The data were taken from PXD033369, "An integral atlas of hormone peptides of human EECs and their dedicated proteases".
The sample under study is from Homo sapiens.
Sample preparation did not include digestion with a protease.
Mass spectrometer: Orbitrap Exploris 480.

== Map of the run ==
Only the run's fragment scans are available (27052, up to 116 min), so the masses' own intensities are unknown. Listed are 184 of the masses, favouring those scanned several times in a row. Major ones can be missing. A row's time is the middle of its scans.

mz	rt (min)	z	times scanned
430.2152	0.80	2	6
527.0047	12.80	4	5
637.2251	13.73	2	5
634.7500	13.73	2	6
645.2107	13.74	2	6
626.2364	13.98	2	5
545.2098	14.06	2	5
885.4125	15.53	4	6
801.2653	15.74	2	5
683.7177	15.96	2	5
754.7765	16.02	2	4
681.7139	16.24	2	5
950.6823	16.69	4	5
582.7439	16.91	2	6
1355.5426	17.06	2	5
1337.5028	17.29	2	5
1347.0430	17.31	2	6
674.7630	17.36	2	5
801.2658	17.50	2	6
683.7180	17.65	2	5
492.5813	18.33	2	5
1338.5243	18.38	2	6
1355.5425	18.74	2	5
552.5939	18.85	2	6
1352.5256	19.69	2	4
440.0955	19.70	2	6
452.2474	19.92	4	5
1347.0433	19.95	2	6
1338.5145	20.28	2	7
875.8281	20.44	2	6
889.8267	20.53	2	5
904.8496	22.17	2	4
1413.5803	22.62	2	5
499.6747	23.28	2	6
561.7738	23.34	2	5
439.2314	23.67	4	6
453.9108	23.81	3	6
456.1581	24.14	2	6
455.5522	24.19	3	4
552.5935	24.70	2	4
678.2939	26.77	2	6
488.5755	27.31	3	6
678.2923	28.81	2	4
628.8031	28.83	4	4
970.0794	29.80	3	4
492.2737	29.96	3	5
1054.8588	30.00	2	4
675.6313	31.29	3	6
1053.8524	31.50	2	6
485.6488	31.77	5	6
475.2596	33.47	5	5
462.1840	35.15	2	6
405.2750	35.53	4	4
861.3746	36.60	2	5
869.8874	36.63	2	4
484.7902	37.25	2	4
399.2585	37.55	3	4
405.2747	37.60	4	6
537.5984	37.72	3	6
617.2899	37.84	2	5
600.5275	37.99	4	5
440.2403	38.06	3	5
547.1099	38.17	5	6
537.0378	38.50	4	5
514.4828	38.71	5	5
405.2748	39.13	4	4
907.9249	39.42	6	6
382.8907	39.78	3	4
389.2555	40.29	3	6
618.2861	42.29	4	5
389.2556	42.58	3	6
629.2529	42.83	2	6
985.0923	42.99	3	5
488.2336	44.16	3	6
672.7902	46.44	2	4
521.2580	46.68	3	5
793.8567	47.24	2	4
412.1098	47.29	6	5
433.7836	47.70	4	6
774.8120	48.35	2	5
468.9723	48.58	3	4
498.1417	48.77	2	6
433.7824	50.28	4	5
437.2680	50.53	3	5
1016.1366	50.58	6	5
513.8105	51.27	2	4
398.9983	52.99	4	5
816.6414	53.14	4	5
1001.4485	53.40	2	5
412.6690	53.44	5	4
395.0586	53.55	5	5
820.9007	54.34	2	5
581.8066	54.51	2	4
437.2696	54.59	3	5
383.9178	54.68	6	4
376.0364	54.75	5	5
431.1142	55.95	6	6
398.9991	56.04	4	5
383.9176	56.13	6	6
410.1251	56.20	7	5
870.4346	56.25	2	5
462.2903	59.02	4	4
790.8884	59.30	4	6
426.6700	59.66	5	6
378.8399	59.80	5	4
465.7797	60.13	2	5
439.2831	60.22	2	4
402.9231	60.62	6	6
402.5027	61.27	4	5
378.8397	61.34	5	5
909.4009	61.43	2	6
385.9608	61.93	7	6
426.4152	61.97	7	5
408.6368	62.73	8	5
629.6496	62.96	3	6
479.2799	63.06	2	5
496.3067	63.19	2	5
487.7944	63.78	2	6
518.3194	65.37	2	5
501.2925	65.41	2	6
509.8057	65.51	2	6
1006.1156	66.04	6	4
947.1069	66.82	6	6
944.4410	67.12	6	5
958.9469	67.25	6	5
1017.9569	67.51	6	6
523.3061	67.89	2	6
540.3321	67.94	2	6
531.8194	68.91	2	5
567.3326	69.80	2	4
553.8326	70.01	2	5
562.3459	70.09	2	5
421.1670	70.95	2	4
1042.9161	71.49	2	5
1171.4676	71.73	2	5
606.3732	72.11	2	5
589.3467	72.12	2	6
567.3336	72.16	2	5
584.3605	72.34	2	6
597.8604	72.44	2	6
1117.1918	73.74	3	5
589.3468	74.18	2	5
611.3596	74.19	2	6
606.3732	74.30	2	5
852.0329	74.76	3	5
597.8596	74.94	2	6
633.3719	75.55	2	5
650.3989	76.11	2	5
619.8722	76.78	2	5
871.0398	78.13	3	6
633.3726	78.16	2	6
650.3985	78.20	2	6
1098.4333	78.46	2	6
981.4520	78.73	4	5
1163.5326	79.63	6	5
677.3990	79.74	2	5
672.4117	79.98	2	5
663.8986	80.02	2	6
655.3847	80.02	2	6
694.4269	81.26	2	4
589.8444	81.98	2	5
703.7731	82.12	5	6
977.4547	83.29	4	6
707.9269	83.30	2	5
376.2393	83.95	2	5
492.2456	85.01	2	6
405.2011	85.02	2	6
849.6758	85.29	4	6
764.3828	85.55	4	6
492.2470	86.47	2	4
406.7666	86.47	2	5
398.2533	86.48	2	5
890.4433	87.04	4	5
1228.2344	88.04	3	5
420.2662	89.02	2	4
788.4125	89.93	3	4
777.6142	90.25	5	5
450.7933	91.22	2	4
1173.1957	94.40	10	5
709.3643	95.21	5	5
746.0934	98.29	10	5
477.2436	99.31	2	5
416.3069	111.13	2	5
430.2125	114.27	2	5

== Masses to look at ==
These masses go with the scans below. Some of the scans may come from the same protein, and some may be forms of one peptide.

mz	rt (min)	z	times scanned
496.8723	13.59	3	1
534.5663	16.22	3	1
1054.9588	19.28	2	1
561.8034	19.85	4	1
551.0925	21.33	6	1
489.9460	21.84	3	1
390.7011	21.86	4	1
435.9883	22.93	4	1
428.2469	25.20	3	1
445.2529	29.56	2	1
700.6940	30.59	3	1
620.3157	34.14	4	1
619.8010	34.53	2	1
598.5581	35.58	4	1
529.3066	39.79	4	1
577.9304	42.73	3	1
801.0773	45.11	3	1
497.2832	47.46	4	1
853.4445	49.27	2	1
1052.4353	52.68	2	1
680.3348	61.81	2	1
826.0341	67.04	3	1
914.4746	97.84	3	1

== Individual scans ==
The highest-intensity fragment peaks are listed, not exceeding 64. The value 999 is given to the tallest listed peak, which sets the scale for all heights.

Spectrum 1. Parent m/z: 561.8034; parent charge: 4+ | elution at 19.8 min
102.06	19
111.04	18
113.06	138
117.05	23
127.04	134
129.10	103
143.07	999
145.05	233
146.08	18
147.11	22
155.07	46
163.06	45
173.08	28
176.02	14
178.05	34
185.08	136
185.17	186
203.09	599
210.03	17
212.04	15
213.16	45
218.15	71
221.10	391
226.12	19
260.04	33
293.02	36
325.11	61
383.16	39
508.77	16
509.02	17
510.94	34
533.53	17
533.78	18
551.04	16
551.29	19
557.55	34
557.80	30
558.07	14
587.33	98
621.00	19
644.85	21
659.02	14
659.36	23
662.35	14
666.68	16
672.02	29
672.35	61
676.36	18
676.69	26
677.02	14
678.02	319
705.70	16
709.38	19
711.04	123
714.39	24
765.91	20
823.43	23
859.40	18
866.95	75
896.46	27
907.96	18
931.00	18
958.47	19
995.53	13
Sequence: LVGNKSDLEDKRQVSVEEAK (99%)
Peak identities: [(102.06, "imm. E"), (129.10, "y1-H2O"), (147.11, "y1"), (185.17, "a2"), (213.16, "b2"), (218.15, "y2"), (508.77, "y18^4"), (509.02, "y18^4 isotope"), (510.94, "y13^3"), (533.53, "y19^4"), (533.78, "y19^4 isotope"), (557.55, "parent-NH3^4"), (587.33, "y10^2"), (621.00, "y16^3"), (644.85, "y11^2"), (659.02, "y17^3"), (659.36, "y17^3 isotope"), (662.35, "y6"), (676.36, "b18^3"), (676.69, "b18^3 isotope"), (678.02, "y18^3"), (709.38, "y12^2"), (711.04, "y19^3"), (714.39, "b7"), (765.91, "y13^2"), (823.43, "y14^2"), (866.95, "y15^2"), (931.00, "y16^2")]

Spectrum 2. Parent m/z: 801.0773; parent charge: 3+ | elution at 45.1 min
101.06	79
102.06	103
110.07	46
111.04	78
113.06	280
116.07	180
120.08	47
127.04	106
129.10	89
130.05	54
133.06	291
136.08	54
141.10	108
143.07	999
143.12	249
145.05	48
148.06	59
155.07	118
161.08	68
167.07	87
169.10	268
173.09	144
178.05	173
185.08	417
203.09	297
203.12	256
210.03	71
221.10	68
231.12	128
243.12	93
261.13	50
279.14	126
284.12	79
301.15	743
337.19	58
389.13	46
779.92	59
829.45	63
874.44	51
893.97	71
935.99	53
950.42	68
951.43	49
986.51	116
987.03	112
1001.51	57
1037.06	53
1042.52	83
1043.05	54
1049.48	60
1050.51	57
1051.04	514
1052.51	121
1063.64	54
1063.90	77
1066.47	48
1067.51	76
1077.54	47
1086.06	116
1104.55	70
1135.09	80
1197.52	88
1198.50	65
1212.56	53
Sequence: MVADTISRTEKQVVVEGQEPAN (90%)
Peak identities: [(102.06, "imm. E"), (133.06, "y1"), (203.12, "a2"), (231.12, "b2"), (284.12, "y3-NH3"), (301.15, "y3"), (779.92, "b14^2"), (829.45, "b15^2"), (874.44, "b8"), (893.97, "b16^2"), (986.51, "b18^2"), (1042.52, "b19-NH3^2"), (1050.51, "y19^2"), (1051.04, "b19^2"), (1077.54, "y20-NH3^2"), (1086.06, "y20^2"), (1104.55, "b10"), (1135.09, "b21^2")]

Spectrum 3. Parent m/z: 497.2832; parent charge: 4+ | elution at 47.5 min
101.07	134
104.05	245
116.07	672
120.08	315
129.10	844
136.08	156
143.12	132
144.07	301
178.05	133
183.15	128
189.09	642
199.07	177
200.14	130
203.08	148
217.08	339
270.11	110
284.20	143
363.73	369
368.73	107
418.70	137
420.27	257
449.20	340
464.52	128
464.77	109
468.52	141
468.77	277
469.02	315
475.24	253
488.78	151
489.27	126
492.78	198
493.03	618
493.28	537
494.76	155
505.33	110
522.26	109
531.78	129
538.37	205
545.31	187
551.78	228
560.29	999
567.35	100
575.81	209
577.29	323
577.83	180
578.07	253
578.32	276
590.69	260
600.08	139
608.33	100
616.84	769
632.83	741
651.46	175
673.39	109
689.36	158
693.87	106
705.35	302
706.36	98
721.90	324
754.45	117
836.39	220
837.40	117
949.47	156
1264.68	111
Sequence: DTAKKPIIGILMQKC[+57.0215]RN (99%)
Peak identities: [(101.07, "imm. Q"), (104.05, "imm. M"), (189.09, "a2"), (199.07, "b2-H2O"), (200.14, "AK internal"), (217.08, "b2"), (270.11, "b3-H2O"), (284.20, "IIG internal"), (368.73, "b7-H2O^2"), (418.70, "y6^2"), (449.20, "y3"), (468.52, "y16^4"), (468.77, "y16^4 isotope"), (469.02, "y16^4 2nd isotope"), (475.24, "y7^2"), (492.78, "parent-H2O^4"), (493.03, "parent-NH3^4"), (493.28, "parent-NH3^4 isotope"), (531.78, "y8^2"), (551.78, "y9-NH3^2"), (560.29, "y9^2"), (567.35, "b11-NH3^2"), (577.29, "y4"), (590.69, "y15^3"), (608.33, "y10-NH3^2"), (616.84, "y10^2"), (673.39, "y11^2"), (705.35, "y5"), (721.90, "y12^2"), (754.45, "b7"), (836.39, "y6"), (949.47, "y7")]

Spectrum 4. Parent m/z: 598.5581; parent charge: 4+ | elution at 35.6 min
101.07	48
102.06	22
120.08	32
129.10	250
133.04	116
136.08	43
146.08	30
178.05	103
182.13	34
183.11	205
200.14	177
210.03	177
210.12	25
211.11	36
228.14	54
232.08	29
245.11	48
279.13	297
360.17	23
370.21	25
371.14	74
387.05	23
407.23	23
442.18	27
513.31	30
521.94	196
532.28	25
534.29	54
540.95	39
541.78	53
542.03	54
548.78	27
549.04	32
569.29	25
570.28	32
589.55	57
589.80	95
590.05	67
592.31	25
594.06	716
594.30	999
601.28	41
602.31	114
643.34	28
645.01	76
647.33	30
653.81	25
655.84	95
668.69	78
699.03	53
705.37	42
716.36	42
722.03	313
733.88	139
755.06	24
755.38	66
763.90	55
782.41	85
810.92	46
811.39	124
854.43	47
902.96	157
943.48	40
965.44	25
Sequence: QVC[+57.0215]AKPSGPGVQDC[+57.0215]MKKLKPY (99%)
Peak identities: [(101.07, "a1"), (133.04, "imm. C(cam)"), (136.08, "imm. Y"), (200.14, "a2"), (210.12, "b2-H2O"), (211.11, "b2-NH3"), (228.14, "b2"), (232.08, "C[+57.0215]A internal"), (279.13, "y2"), (360.17, "a3"), (370.21, "KPSG internal"), (371.14, "b3-NH3"), (407.23, "y3"), (442.18, "b4-NH3"), (521.94, "y13^3"), (534.29, "y8^2"), (540.95, "y14^3"), (541.78, "y19^4"), (542.03, "y19^4 isotope"), (569.29, "b5-H2O"), (594.06, "parent-H2O^4"), (594.30, "parent-NH3^4"), (602.31, "y16^3"), (645.01, "y17^3"), (647.33, "y10-NH3^2"), (653.81, "b13-H2O^2"), (655.84, "y10^2"), (668.69, "y18^3"), (705.37, "y11^2"), (722.03, "y19^3"), (733.88, "y12^2"), (755.06, "y20^3"), (782.41, "y13^2"), (810.92, "y14^2"), (854.43, "y15^2"), (902.96, "y16^2")]

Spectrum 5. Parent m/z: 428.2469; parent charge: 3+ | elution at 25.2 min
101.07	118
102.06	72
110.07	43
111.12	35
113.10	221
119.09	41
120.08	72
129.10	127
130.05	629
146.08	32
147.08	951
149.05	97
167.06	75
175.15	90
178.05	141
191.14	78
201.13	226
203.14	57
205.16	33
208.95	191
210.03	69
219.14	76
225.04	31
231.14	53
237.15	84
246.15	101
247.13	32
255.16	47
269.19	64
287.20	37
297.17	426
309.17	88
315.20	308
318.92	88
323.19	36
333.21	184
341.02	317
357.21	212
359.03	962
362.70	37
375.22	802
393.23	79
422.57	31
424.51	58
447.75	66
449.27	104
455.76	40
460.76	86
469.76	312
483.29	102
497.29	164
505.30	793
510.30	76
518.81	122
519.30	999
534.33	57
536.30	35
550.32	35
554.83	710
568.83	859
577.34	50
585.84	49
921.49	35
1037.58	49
Sequence: ARNPRELTVVQ (90%)
Peak identities: [(101.07, "imm. Q"), (102.06, "imm. E"), (130.05, "y1-NH3"), (147.08, "y1"), (246.15, "y2"), (362.70, "b6^2"), (422.57, "parent-NH3^3"), (460.76, "b8-H2O^2"), (469.76, "b8^2"), (510.30, "b9-H2O^2"), (519.30, "b9^2"), (568.83, "b10^2"), (577.34, "b5-H2O"), (921.49, "b8-NH3"), (1037.58, "b9")]

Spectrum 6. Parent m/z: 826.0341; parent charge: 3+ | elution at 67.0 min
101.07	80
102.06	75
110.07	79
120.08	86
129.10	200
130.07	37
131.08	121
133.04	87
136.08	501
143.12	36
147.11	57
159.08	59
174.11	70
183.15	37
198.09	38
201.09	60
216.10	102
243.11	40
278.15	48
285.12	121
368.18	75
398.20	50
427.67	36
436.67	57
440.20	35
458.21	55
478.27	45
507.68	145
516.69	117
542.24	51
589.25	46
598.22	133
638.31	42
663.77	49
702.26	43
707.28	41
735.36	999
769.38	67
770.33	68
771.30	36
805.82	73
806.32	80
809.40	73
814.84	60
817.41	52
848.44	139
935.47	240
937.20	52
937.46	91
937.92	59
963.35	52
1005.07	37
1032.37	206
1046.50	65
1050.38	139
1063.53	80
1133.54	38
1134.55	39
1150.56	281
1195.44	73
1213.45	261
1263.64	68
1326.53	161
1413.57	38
Sequence: HFAADC[+57.0215]C[+57.0215]TSYISQSIPC[+57.0215]SLMK (99%)
Peak identities: [(101.07, "imm. Q"), (110.07, "imm. H"), (120.08, "imm. F"), (129.10, "y1-H2O"), (133.04, "imm. C(cam)"), (136.08, "imm. Y"), (147.11, "y1"), (198.09, "SQ-H2O internal"), (216.10, "SQ internal"), (278.15, "y2"), (368.18, "y6^2"), (458.21, "SIPC[+57.0215] internal"), (478.27, "y4"), (516.69, "b9-H2O^2"), (542.24, "b5"), (589.25, "PC[+57.0215]SLM internal"), (598.22, "b10-H2O^2"), (638.31, "y5"), (663.77, "b11^2"), (707.28, "b12^2"), (735.36, "y6"), (805.82, "b14-H2O^2"), (806.32, "b14-NH3^2"), (848.44, "y7"), (935.47, "y8"), (963.35, "b8"), (1032.37, "b9-H2O"), (1046.50, "y9-NH3"), (1050.38, "b9"), (1063.53, "y9"), (1133.54, "y10-NH3"), (1134.55, "y10-NH3 isotope"), (1150.56, "y10"), (1195.44, "b10-H2O"), (1213.45, "b10"), (1263.64, "y11"), (1326.53, "b11"), (1413.57, "b12")]

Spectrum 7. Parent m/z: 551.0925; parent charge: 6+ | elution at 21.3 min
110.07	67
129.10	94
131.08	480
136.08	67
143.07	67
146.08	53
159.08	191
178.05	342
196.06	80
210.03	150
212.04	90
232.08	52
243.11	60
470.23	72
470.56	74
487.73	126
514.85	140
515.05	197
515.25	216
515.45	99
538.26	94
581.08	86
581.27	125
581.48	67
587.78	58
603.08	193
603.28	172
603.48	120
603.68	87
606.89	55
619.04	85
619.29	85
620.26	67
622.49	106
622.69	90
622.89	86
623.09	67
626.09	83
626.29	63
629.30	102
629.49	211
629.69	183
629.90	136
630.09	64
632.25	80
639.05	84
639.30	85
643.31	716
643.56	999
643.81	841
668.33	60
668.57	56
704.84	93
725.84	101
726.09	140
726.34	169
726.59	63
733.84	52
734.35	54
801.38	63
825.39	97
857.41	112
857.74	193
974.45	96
Sequence: unidentified

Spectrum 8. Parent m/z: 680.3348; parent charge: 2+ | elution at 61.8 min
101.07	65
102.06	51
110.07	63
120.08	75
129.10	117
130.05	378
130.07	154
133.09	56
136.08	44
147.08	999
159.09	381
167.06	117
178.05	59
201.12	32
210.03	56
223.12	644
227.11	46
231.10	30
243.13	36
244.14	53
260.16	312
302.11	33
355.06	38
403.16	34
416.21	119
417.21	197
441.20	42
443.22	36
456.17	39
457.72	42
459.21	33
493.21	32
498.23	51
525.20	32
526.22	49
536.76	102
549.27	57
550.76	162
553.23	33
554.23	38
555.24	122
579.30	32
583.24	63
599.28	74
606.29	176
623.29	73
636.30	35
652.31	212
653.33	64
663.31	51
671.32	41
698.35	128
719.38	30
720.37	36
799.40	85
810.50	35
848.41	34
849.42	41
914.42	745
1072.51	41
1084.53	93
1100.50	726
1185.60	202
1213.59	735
Sequence: SRPEEVTDWLQ (99%)
Peak identities: [(101.07, "imm. Q"), (102.06, "imm. E"), (130.05, "y1-NH3"), (147.08, "y1"), (159.09, "imm. W"), (201.12, "VT internal"), (227.11, "b2-NH3"), (243.13, "y2-NH3"), (244.14, "b2"), (260.16, "y2"), (302.11, "DW internal"), (403.16, "TDW internal"), (457.72, "b8^2"), (459.21, "EEVT internal"), (550.76, "b9^2"), (599.28, "b5"), (671.32, "parent-H2O^2"), (698.35, "b6"), (799.40, "b7"), (914.42, "b8"), (1072.51, "a9"), (1100.50, "b9"), (1185.60, "a10"), (1213.59, "b10")]

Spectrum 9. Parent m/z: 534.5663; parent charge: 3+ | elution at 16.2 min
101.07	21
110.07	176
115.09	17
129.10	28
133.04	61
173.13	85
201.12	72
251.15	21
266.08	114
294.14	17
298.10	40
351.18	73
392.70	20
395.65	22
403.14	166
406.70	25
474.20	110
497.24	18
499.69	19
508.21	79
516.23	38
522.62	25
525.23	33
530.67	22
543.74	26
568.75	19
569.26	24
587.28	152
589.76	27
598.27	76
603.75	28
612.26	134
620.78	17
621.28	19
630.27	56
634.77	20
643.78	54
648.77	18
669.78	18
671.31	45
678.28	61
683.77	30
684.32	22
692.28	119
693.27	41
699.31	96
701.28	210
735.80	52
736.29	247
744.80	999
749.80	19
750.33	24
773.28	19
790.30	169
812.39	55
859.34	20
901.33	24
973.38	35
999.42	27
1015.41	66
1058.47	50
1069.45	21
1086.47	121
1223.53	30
Sequence: ISDRDPQC[+57.0215]NLHC[+57.0215]S (99%)
Peak identities: [(101.07, "imm. Q"), (110.07, "imm. H"), (133.04, "imm. C(cam)"), (173.13, "a2"), (201.12, "b2"), (251.15, "LH internal"), (266.08, "y2"), (294.14, "b5^2"), (298.10, "HC[+57.0215] internal"), (395.65, "y6^2"), (403.14, "y3"), (406.70, "b7^2"), (474.20, "SDRD internal"), (499.69, "y8-NH3^2"), (508.21, "y8^2"), (516.23, "y4"), (525.23, "C[+57.0215]NLH internal"), (543.74, "b9^2"), (587.28, "b5"), (612.26, "y5-H2O"), (630.27, "y5"), (634.77, "y10-H2O^2"), (643.78, "y10^2"), (692.28, "y11-H2O^2"), (701.28, "y11^2"), (735.80, "y12-H2O^2"), (736.29, "y12-NH3^2"), (744.80, "y12^2"), (773.28, "y6-NH3"), (790.30, "y6"), (812.39, "b7"), (901.33, "y7-NH3"), (1015.41, "y8"), (1058.47, "a9"), (1069.45, "b9-NH3"), (1086.47, "b9")]

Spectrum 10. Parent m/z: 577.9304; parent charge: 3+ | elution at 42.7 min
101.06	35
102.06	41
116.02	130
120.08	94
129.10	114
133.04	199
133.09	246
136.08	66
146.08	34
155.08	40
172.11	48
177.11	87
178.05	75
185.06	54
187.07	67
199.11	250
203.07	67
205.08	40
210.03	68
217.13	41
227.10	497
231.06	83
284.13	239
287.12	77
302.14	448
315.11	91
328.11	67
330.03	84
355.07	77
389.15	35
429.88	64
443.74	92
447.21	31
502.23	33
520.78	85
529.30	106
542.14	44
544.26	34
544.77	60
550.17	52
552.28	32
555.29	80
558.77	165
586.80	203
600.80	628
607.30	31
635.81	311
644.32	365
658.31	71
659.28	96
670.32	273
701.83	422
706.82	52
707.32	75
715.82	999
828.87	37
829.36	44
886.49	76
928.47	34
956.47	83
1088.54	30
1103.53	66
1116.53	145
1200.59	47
Sequence: DDPFKDRELPGC[+57.0215]PEG (99%)
Peak identities: [(102.06, "imm. E"), (120.08, "imm. F"), (133.04, "imm. C(cam)"), (187.07, "y2-H2O"), (203.07, "a2"), (205.08, "y2"), (231.06, "b2"), (284.13, "y3-H2O"), (302.14, "y3"), (315.11, "PGC[+57.0215] internal"), (328.11, "b3"), (502.23, "b8^2"), (558.77, "b9^2"), (607.30, "b10^2"), (635.81, "b11^2"), (706.82, "b12-H2O^2"), (707.32, "b12-NH3^2"), (715.82, "b12^2"), (828.87, "b14^2"), (1088.54, "a9"), (1116.53, "b9")]

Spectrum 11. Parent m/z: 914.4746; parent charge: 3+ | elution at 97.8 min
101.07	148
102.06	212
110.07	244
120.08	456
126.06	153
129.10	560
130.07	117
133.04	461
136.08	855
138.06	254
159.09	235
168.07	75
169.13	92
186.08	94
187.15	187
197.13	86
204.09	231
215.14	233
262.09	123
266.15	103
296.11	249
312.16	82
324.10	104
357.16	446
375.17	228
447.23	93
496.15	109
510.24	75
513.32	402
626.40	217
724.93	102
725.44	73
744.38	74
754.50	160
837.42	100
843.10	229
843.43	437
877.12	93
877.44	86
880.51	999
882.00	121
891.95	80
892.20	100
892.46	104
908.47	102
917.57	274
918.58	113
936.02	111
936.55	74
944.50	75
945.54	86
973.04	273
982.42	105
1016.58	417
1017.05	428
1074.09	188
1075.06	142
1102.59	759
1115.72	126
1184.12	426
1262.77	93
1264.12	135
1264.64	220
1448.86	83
Sequence: LTC[+57.0215]YGDSGQPVDWFVVYKLPALRG (90%)
Peak identities: [(101.07, "imm. Q"), (120.08, "imm. F"), (133.04, "imm. C(cam)"), (136.08, "imm. Y"), (159.09, "imm. W"), (187.15, "a2"), (197.13, "b2-H2O"), (215.14, "b2"), (262.09, "TC[+57.0215] internal"), (296.11, "C[+57.0215]Y-CO internal"), (312.16, "PVD internal"), (324.10, "C[+57.0215]Y internal"), (357.16, "b3-H2O"), (375.17, "b3"), (496.15, "C[+57.0215]YGD internal"), (513.32, "y5"), (626.40, "y6"), (724.93, "y12^2"), (744.38, "PVDWFV internal"), (754.50, "y7"), (880.51, "y15^2"), (908.47, "parent-H2O^3"), (917.57, "y8"), (936.02, "y16-NH3^2"), (973.04, "y17^2"), (1074.09, "y19^2"), (1102.59, "y20^2"), (1184.12, "y21^2"), (1262.77, "y11"), (1264.12, "y22^2"), (1448.86, "y12")]

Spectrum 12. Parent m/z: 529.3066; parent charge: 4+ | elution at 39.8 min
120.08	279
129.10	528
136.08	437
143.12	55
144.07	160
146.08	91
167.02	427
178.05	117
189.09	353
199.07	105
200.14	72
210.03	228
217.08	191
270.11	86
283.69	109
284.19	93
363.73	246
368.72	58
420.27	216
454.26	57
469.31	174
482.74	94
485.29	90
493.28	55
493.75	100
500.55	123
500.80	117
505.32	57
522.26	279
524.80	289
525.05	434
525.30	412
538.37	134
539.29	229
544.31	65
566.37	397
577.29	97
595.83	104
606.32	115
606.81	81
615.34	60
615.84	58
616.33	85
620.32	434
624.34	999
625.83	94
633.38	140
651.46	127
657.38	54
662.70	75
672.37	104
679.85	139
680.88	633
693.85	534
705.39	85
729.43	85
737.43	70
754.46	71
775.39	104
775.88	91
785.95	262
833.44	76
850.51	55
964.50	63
Relative to scan 3, the neutral mass is about 128.09 Da heavier. Shared peaks include scan 3's b2 and b7. Moved by the same mass, divided by the ion's charge: that scan's y3 to 577.29 (y4 here), y4 to 705.39 (y5 here), y5 to 833.44 (y6 here), y6 to 964.50 (y7 here), y6^2 to 482.74 (y7^2 here).
Sequence: DTAKKPIIGILMQKC[+57.0215]RNK (99%)
Peak identities: [(129.10, "y1-H2O"), (189.09, "a2"), (199.07, "b2-H2O"), (200.14, "AK internal"), (217.08, "b2"), (270.11, "b3-H2O"), (368.72, "b7-H2O^2"), (454.26, "y11^3"), (482.74, "y7^2"), (500.55, "y17^4"), (500.80, "y17^4 isotope"), (524.80, "parent-H2O^4"), (525.05, "parent-NH3^4"), (525.30, "parent-NH3^4 isotope"), (539.29, "y8^2"), (544.31, "b5"), (577.29, "y4"), (595.83, "y9^2"), (615.84, "y10-NH3^2"), (624.34, "y10^2"), (633.38, "y16^3"), (672.37, "y11-NH3^2"), (680.88, "y11^2"), (705.39, "y5"), (737.43, "y12^2"), (754.46, "b7"), (785.95, "y13^2"), (833.44, "y6"), (850.51, "b8-NH3"), (964.50, "y7")]

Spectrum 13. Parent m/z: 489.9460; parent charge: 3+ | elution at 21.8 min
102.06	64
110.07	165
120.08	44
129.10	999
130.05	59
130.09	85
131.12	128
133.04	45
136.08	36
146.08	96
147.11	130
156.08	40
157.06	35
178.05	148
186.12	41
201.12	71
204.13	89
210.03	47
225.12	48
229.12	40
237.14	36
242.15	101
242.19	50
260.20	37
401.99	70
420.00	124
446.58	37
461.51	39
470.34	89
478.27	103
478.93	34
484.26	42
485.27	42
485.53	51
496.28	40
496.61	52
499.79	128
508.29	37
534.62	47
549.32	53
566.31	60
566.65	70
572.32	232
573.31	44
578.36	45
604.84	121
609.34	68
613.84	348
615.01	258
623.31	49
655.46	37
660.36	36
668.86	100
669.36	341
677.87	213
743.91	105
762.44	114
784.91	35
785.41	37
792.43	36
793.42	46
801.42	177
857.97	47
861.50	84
Sequence: LQEVHVSKETIGK (99%)
Peak identities: [(102.06, "imm. E"), (110.07, "imm. H"), (129.10, "y1-H2O"), (130.09, "y1-NH3"), (147.11, "y1"), (186.12, "y2-H2O"), (201.12, "y4-NH3^2"), (204.13, "y2"), (225.12, "b2-NH3"), (242.15, "b2"), (499.79, "y9^2"), (549.32, "y10^2"), (604.84, "y11-H2O^2"), (613.84, "y11^2"), (668.86, "y12-H2O^2"), (669.36, "y12-NH3^2"), (677.87, "y12^2"), (762.44, "y7"), (793.42, "b7"), (861.50, "y8")]

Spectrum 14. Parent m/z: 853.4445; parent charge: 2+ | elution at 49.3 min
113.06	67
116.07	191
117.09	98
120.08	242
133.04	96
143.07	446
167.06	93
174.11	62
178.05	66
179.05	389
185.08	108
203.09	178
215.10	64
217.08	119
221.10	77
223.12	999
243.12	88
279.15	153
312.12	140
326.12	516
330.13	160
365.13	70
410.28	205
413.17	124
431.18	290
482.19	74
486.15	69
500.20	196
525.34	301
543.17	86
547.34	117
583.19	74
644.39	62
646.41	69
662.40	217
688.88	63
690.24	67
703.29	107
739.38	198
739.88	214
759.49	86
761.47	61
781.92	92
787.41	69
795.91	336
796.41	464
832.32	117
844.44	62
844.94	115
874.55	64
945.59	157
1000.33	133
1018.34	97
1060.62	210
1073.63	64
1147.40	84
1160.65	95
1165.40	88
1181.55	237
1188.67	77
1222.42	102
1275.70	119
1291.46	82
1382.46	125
Sequence: [+42.0106]-ATDTSQGELVHPKALP (99%)
Peak identities: [(116.07, "y1"), (215.10, "b2"), (312.12, "b3-H2O"), (330.13, "b3"), (410.28, "y4-H2O"), (413.17, "b4-H2O"), (431.18, "b4"), (500.20, "b5-H2O"), (525.34, "y5"), (662.40, "y6"), (688.88, "y13^2"), (703.29, "b7"), (761.47, "y7"), (795.91, "b15^2"), (796.41, "b15^2 isotope"), (844.44, "parent-H2O^2"), (844.94, "parent-NH3^2"), (874.55, "y8"), (1060.62, "y10"), (1181.55, "b11"), (1188.67, "y11"), (1275.70, "y12")]

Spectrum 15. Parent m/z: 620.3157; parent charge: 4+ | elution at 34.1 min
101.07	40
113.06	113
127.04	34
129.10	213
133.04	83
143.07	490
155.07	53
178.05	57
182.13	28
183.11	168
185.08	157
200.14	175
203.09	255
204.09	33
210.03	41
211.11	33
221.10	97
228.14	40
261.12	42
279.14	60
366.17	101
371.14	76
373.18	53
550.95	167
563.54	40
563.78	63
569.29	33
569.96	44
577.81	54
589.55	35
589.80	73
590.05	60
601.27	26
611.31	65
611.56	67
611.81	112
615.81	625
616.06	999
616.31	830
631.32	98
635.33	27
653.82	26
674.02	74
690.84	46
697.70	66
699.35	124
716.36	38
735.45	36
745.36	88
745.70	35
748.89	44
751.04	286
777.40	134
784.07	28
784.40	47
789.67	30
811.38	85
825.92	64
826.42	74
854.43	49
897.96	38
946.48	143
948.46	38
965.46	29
Against scan 4, this peptide measures about 87.03 Da heavier. Shared peaks include scan 4's b2. Shifted by that mass, divided by the ion's charge: that scan's y2 to 366.17 (y3 here), y8^2 to 577.81 (y9^2 here), y10^2 to 699.35 (y11^2 here), y11^2 to 748.89 (y12^2 here), y12^2 to 777.40 (y13^2 here).
Sequence: QVC[+57.0215]AKPSGPGVQDC[+57.0215]MKKLKPYS (99%)
Peak identities: [(101.07, "a1"), (133.04, "imm. C(cam)"), (200.14, "a2"), (211.11, "b2-NH3"), (228.14, "b2"), (261.12, "PY internal"), (366.17, "y3"), (371.14, "b3-NH3"), (550.95, "y14^3"), (563.54, "y20^4"), (563.78, "y20^4 isotope"), (569.29, "b5-H2O"), (569.96, "y15^3"), (577.81, "y9^2"), (615.81, "parent-H2O^4"), (616.06, "parent-NH3^4"), (616.31, "parent-NH3^4 isotope"), (631.32, "y17^3"), (635.33, "y10^2"), (653.82, "b13-H2O^2"), (674.02, "y18^3"), (690.84, "y11-NH3^2"), (697.70, "y19^3"), (699.35, "y11^2"), (735.45, "y6"), (748.89, "y12^2"), (751.04, "y20^3"), (777.40, "y13^2"), (784.07, "y21^3"), (811.38, "b8-NH3"), (825.92, "y14^2"), (826.42, "y14^2 isotope"), (854.43, "y15^2"), (897.96, "y16^2"), (946.48, "y17^2"), (965.46, "b10-NH3")]

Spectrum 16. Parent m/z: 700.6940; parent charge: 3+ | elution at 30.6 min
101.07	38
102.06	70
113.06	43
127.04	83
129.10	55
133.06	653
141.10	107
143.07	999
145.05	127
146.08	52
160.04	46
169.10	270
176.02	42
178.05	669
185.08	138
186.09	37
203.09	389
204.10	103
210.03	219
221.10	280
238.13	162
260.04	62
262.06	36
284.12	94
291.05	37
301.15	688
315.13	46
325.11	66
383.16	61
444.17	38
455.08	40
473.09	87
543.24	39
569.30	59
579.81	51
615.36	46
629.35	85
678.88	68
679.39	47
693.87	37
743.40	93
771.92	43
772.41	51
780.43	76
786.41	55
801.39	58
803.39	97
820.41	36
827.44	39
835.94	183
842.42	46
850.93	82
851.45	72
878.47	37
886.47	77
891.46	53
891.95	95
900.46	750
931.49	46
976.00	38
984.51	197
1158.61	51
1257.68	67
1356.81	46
Compared with scan 2, this peptide measures about 301.15 Da lighter. Shared peaks include scan 2's y1 and y3. Shifted by that mass, divided by the ion's charge: scan 2's b10 to 803.39 (b7 here), b14^2 to 629.35 (b11^2 here), b15^2 to 678.88 (b12^2 here), b16^2 to 743.40 (b13^2 here), b18^2 to 835.94 (b15^2 here).
Sequence: DTISRTEKQVVVEGQEPAN (99%)
Peak identities: [(101.07, "imm. Q"), (102.06, "imm. E"), (133.06, "y1"), (141.10, "PA-CO internal"), (169.10, "PA internal"), (186.09, "y2-H2O"), (204.10, "y2"), (284.12, "y3-NH3"), (301.15, "y3"), (315.13, "EGQ internal"), (444.17, "EGQE internal"), (579.81, "b10^2"), (629.35, "b11^2"), (678.88, "b12^2"), (743.40, "b13^2"), (771.92, "b14^2"), (803.39, "b7"), (835.94, "b15^2"), (891.46, "b16-H2O^2"), (891.95, "b16-NH3^2"), (900.46, "b16^2"), (931.49, "b8"), (976.00, "b18-NH3^2"), (984.51, "b18^2"), (1158.61, "b10"), (1257.68, "b11")]

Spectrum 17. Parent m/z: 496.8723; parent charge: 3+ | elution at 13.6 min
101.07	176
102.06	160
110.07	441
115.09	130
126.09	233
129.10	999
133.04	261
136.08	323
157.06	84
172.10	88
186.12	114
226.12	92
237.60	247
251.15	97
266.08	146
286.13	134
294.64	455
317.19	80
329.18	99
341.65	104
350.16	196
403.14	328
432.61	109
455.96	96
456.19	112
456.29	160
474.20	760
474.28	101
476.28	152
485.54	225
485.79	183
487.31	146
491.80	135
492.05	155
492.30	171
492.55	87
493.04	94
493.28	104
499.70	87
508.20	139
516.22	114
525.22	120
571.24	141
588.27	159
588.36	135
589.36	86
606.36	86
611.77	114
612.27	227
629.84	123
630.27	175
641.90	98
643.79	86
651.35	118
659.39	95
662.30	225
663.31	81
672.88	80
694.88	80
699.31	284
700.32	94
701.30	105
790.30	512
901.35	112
Compared with scan 9, the neutral mass is about 113.08 Da lighter. Shared peaks include scan 9's y2, y3, y4, y5, y6 and y8^2. Moved by the same mass, divided by the ion's charge: scan 9's b5 to 474.20 (b4 here), b5^2 to 237.60 (b4^2 here), b7 to 699.31 (b6 here), b7^2 to 350.16 (b6^2 here).
Sequence: SDRDPQC[+57.0215]NLHC[+57.0215]S (99%)
Peak identities: [(101.07, "imm. Q"), (110.07, "imm. H"), (133.04, "imm. C(cam)"), (237.60, "b4^2"), (266.08, "y2"), (286.13, "b5^2"), (341.65, "b6-NH3^2"), (350.16, "b6^2"), (403.14, "y3"), (456.19, "b4-H2O"), (474.20, "b4"), (499.70, "y8-NH3^2"), (508.20, "y8^2"), (516.22, "y4"), (525.22, "C[+57.0215]NLH internal"), (571.24, "b5"), (612.27, "b10^2"), (630.27, "y5"), (699.31, "b6"), (790.30, "y6"), (901.35, "y7-NH3")]

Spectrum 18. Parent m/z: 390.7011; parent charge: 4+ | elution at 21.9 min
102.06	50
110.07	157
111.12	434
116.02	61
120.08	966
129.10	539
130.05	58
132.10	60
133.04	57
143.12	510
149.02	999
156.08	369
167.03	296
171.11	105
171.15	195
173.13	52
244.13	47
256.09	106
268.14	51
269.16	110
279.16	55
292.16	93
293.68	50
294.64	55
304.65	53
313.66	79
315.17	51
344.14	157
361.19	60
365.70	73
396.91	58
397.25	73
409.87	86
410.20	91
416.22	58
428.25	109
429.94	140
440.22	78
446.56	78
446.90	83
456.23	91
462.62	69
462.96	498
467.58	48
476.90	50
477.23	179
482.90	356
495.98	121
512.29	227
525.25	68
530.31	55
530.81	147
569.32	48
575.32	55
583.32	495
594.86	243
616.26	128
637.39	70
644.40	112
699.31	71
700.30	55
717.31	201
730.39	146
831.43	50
Sequence: IQRGGGC[+57.0215]TFADKIH (99%)
Peak identities: [(110.07, "imm. H"), (120.08, "imm. F"), (133.04, "imm. C(cam)"), (156.08, "y1"), (269.16, "y2"), (292.16, "y5^2"), (315.17, "ADK internal"), (365.70, "y6^2"), (397.25, "y3"), (416.22, "y7^2"), (428.25, "ADKI internal"), (440.22, "y12^3"), (482.90, "y13^3"), (569.32, "b6"), (583.32, "y5"), (730.39, "y6"), (831.43, "y7")]

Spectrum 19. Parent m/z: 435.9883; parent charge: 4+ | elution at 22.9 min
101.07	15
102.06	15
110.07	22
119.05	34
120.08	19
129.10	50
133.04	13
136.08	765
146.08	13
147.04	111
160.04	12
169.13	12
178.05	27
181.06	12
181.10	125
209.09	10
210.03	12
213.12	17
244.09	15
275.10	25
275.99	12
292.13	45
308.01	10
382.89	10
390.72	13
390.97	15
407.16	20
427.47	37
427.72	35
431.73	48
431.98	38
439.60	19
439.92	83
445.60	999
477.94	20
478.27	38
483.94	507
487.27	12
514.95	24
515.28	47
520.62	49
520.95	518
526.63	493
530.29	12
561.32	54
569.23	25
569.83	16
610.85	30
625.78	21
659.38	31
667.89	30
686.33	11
Sequence: YQDPVSLRRGSHRLG (90%)
Peak identities: [(101.07, "imm. Q"), (110.07, "imm. H"), (136.08, "imm. Y"), (244.09, "QD internal"), (275.10, "b2-NH3"), (292.13, "b2"), (407.16, "b3"), (431.73, "parent-NH3^4"), (431.98, "parent-NH3^4 isotope"), (445.60, "y12^3"), (483.94, "y13^3"), (526.63, "y14^3"), (561.32, "y10-NH3^2"), (569.83, "y10^2"), (610.85, "y11-NH3^2"), (659.38, "y12-NH3^2"), (667.89, "y12^2")]

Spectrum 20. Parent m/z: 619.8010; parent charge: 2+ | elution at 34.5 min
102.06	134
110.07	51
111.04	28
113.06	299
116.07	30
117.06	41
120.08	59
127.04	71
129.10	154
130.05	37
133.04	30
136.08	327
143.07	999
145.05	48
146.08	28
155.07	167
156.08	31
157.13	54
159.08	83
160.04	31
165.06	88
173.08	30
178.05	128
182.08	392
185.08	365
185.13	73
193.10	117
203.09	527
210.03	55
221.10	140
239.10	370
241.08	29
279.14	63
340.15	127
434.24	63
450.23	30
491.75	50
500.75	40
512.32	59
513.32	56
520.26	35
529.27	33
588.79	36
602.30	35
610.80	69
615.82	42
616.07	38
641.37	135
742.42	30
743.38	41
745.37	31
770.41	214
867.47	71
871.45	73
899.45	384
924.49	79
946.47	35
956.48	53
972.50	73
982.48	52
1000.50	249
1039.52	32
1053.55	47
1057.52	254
Sequence: LRELEEETGY (99%)
Peak identities: [(102.06, "imm. E"), (136.08, "imm. Y"), (182.08, "y1"), (239.10, "y2"), (340.15, "y3"), (450.23, "b7^2"), (491.75, "b8-H2O^2"), (500.75, "b8^2"), (512.32, "b4"), (520.26, "b9-H2O^2"), (641.37, "b5"), (742.42, "a6"), (770.41, "b6"), (871.45, "a7"), (899.45, "b7"), (972.50, "a8"), (982.48, "b8-H2O"), (1000.50, "b8"), (1039.52, "b9-H2O"), (1057.52, "b9")]

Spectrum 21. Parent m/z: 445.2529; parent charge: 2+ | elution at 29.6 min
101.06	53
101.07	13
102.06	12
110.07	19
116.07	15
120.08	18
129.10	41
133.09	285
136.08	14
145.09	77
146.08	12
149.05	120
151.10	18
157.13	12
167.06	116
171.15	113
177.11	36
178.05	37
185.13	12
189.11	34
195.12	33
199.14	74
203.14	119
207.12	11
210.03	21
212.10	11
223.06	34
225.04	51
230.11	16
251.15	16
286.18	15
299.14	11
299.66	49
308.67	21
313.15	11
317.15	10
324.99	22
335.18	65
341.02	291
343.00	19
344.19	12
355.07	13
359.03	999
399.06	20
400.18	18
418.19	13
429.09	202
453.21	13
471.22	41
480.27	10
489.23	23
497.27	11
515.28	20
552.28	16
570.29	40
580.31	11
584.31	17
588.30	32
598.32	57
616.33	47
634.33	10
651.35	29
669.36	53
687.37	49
Sequence: no peptide assigned

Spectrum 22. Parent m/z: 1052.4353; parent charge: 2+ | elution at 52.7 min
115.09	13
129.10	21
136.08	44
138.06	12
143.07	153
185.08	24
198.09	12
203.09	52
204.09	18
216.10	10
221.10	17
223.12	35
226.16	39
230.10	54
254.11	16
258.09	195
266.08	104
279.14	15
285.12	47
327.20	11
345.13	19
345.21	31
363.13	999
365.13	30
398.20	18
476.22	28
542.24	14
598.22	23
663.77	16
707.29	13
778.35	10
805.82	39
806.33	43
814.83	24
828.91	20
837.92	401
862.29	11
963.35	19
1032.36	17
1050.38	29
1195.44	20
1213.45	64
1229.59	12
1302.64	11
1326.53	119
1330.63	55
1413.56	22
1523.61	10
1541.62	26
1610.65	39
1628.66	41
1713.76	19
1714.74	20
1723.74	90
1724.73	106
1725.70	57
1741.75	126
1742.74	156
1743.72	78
Compared with scan 6, the neutral mass is about 372.22 Da lighter. The peaks in common include that scan's b5, b8, b9, b10, b11, b11^2, b12 and b12^2. Moved by the same mass: scan 6's y5 to 266.08 (y2 here), y6 to 363.13 (y3 here), y7 to 476.22 (y4 here), y10 to 778.35 (y7 here).
Sequence: HFAADC[+57.0215]C[+57.0215]TSYISQSIPC[+57.0215]S (99%)
Peak identities: [(136.08, "imm. Y"), (198.09, "SQ-H2O internal"), (216.10, "SQ internal"), (230.10, "PC[+57.0215]-CO internal"), (258.09, "PC[+57.0215] internal"), (266.08, "y2"), (345.13, "y3-H2O"), (363.13, "y3"), (476.22, "y4"), (542.24, "b5"), (598.22, "b10-H2O^2"), (663.77, "b11^2"), (707.29, "b12^2"), (778.35, "y7"), (805.82, "b14-H2O^2"), (806.33, "b14-H2O^2 isotope"), (814.83, "b14^2"), (862.29, "b7"), (963.35, "b8"), (1032.36, "b9-H2O"), (1050.38, "b9"), (1195.44, "b10-H2O"), (1213.45, "b10"), (1326.53, "b11"), (1413.56, "b12"), (1523.61, "b13-H2O"), (1541.62, "b13"), (1610.65, "b14-H2O"), (1628.66, "b14"), (1723.74, "b15-H2O"), (1724.73, "b15-NH3"), (1741.75, "b15")]

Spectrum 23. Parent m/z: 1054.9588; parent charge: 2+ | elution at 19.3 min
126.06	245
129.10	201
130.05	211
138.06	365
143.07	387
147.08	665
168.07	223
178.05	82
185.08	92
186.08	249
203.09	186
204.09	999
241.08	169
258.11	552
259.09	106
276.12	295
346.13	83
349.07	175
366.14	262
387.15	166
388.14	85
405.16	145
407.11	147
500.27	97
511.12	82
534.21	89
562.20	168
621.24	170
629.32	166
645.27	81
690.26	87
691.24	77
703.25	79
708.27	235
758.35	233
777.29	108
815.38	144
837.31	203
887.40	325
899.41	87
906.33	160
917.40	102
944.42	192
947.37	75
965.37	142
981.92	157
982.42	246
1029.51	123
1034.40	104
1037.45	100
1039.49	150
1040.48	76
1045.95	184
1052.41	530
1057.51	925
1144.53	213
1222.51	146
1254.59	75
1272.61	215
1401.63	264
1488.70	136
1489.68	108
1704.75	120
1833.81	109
Sequence: LEKEEEEGISQESSEEEQ (99%)
Peak identities: [(130.05, "y1-NH3"), (147.08, "y1"), (258.11, "y2-H2O"), (259.09, "y2-NH3"), (276.12, "y2"), (346.13, "SEE internal"), (387.15, "y3-H2O"), (388.14, "y3-NH3"), (405.16, "y3"), (500.27, "b4"), (534.21, "y4"), (621.24, "y5"), (629.32, "b5"), (690.26, "y6-H2O"), (691.24, "y6-NH3"), (708.27, "y6"), (758.35, "b6"), (837.31, "y7"), (887.40, "b7"), (917.40, "b16^2"), (944.42, "b8"), (947.37, "y8-H2O"), (965.37, "y8"), (981.92, "b17^2"), (982.42, "b17^2 isotope"), (1029.51, "a9"), (1034.40, "y9-H2O"), (1039.49, "b9-H2O"), (1040.48, "b9-NH3"), (1045.95, "parent-H2O^2"), (1052.41, "y9"), (1057.51, "b9"), (1144.53, "b10"), (1222.51, "y11"), (1254.59, "b11-H2O"), (1272.61, "b11"), (1401.63, "b12"), (1488.70, "b13"), (1704.75, "b15"), (1833.81, "b16")]

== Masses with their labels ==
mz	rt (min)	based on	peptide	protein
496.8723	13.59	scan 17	SDRDPQC[+57.0215]NLHC[+57.0215]S	SMOC1
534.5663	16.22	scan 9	ISDRDPQC[+57.0215]NLHC[+57.0215]S	SMOC1
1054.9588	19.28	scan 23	LEKEEEEGISQESSEEEQ	HMGA1
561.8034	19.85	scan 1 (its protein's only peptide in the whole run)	LVGNKSDLEDKRQVSVEEAK	RALA (rests on one peptide)
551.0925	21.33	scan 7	unknown	-
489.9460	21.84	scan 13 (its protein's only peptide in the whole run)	LQEVHVSKETIGK	VWA2 (rests on one peptide)
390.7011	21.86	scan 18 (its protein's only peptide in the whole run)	IQRGGGC[+57.0215]TFADKIH	RNF128 (rests on one peptide)
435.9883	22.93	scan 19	YQDPVSLRRGSHRLG	EPS8L3
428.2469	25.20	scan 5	ARNPRELTVVQ	EPS8L3
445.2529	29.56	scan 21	unknown	-
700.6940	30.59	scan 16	DTISRTEKQVVVEGQEPAN	VIL1
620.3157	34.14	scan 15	QVC[+57.0215]AKPSGPGVQDC[+57.0215]MKKLKPYS	CCL15
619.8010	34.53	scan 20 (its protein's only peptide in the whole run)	LRELEEETGY	NUDT5 (rests on one peptide)
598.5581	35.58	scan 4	QVC[+57.0215]AKPSGPGVQDC[+57.0215]MKKLKPY	CCL15
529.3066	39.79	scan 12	DTAKKPIIGILMQKC[+57.0215]RNK	GGH
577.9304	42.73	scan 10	DDPFKDRELPGC[+57.0215]PEG	SMOC1
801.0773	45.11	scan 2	MVADTISRTEKQVVVEGQEPAN	VIL1
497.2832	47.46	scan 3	DTAKKPIIGILMQKC[+57.0215]RN	GGH
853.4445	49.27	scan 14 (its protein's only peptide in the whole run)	[+42.0106]-ATDTSQGELVHPKALP	HP1BP3 (rests on one peptide)
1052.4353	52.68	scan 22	HFAADC[+57.0215]C[+57.0215]TSYISQSIPC[+57.0215]S	CCL15
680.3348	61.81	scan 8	SRPEEVTDWLQ	EPS8L3
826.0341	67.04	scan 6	HFAADC[+57.0215]C[+57.0215]TSYISQSIPC[+57.0215]SLMK	CCL15
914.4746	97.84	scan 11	LTC[+57.0215]YGDSGQPVDWFVVYKLPALRG	DNASE2

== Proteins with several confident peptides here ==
- Scans 2 and 16: 2 peptides of Villin-1 (VIL1, P09327). These scans cover residues 572-593 of its 827 residues.
- Scans 3 and 12: 2 peptides of Gamma-glutamyl hydrolase (GGH, Q92820). These scans cover residues 29-46 of its 318 residues.
- Scans 4, 6, 15 and 22: 4 peptides of C-C motif chemokine 15 (CCL15, Q16663). These scans cover residues 48-68 and 91-112 of its 113 residues.
- Scans 5, 8 and 19: 3 peptides of Epidermal growth factor receptor kinase substrate 8-like protein 3 (EPS8L3, Q8TE67). These scans cover residues 405-419, 463-473 and 529-539 of its 593 residues.
- Scans 9, 10 and 17: 3 peptides of SPARC-related modular calcium-binding protein 1 (SMOC1, Q9H4F8). These scans cover residues 36-48 and 304-318 of its 434 residues.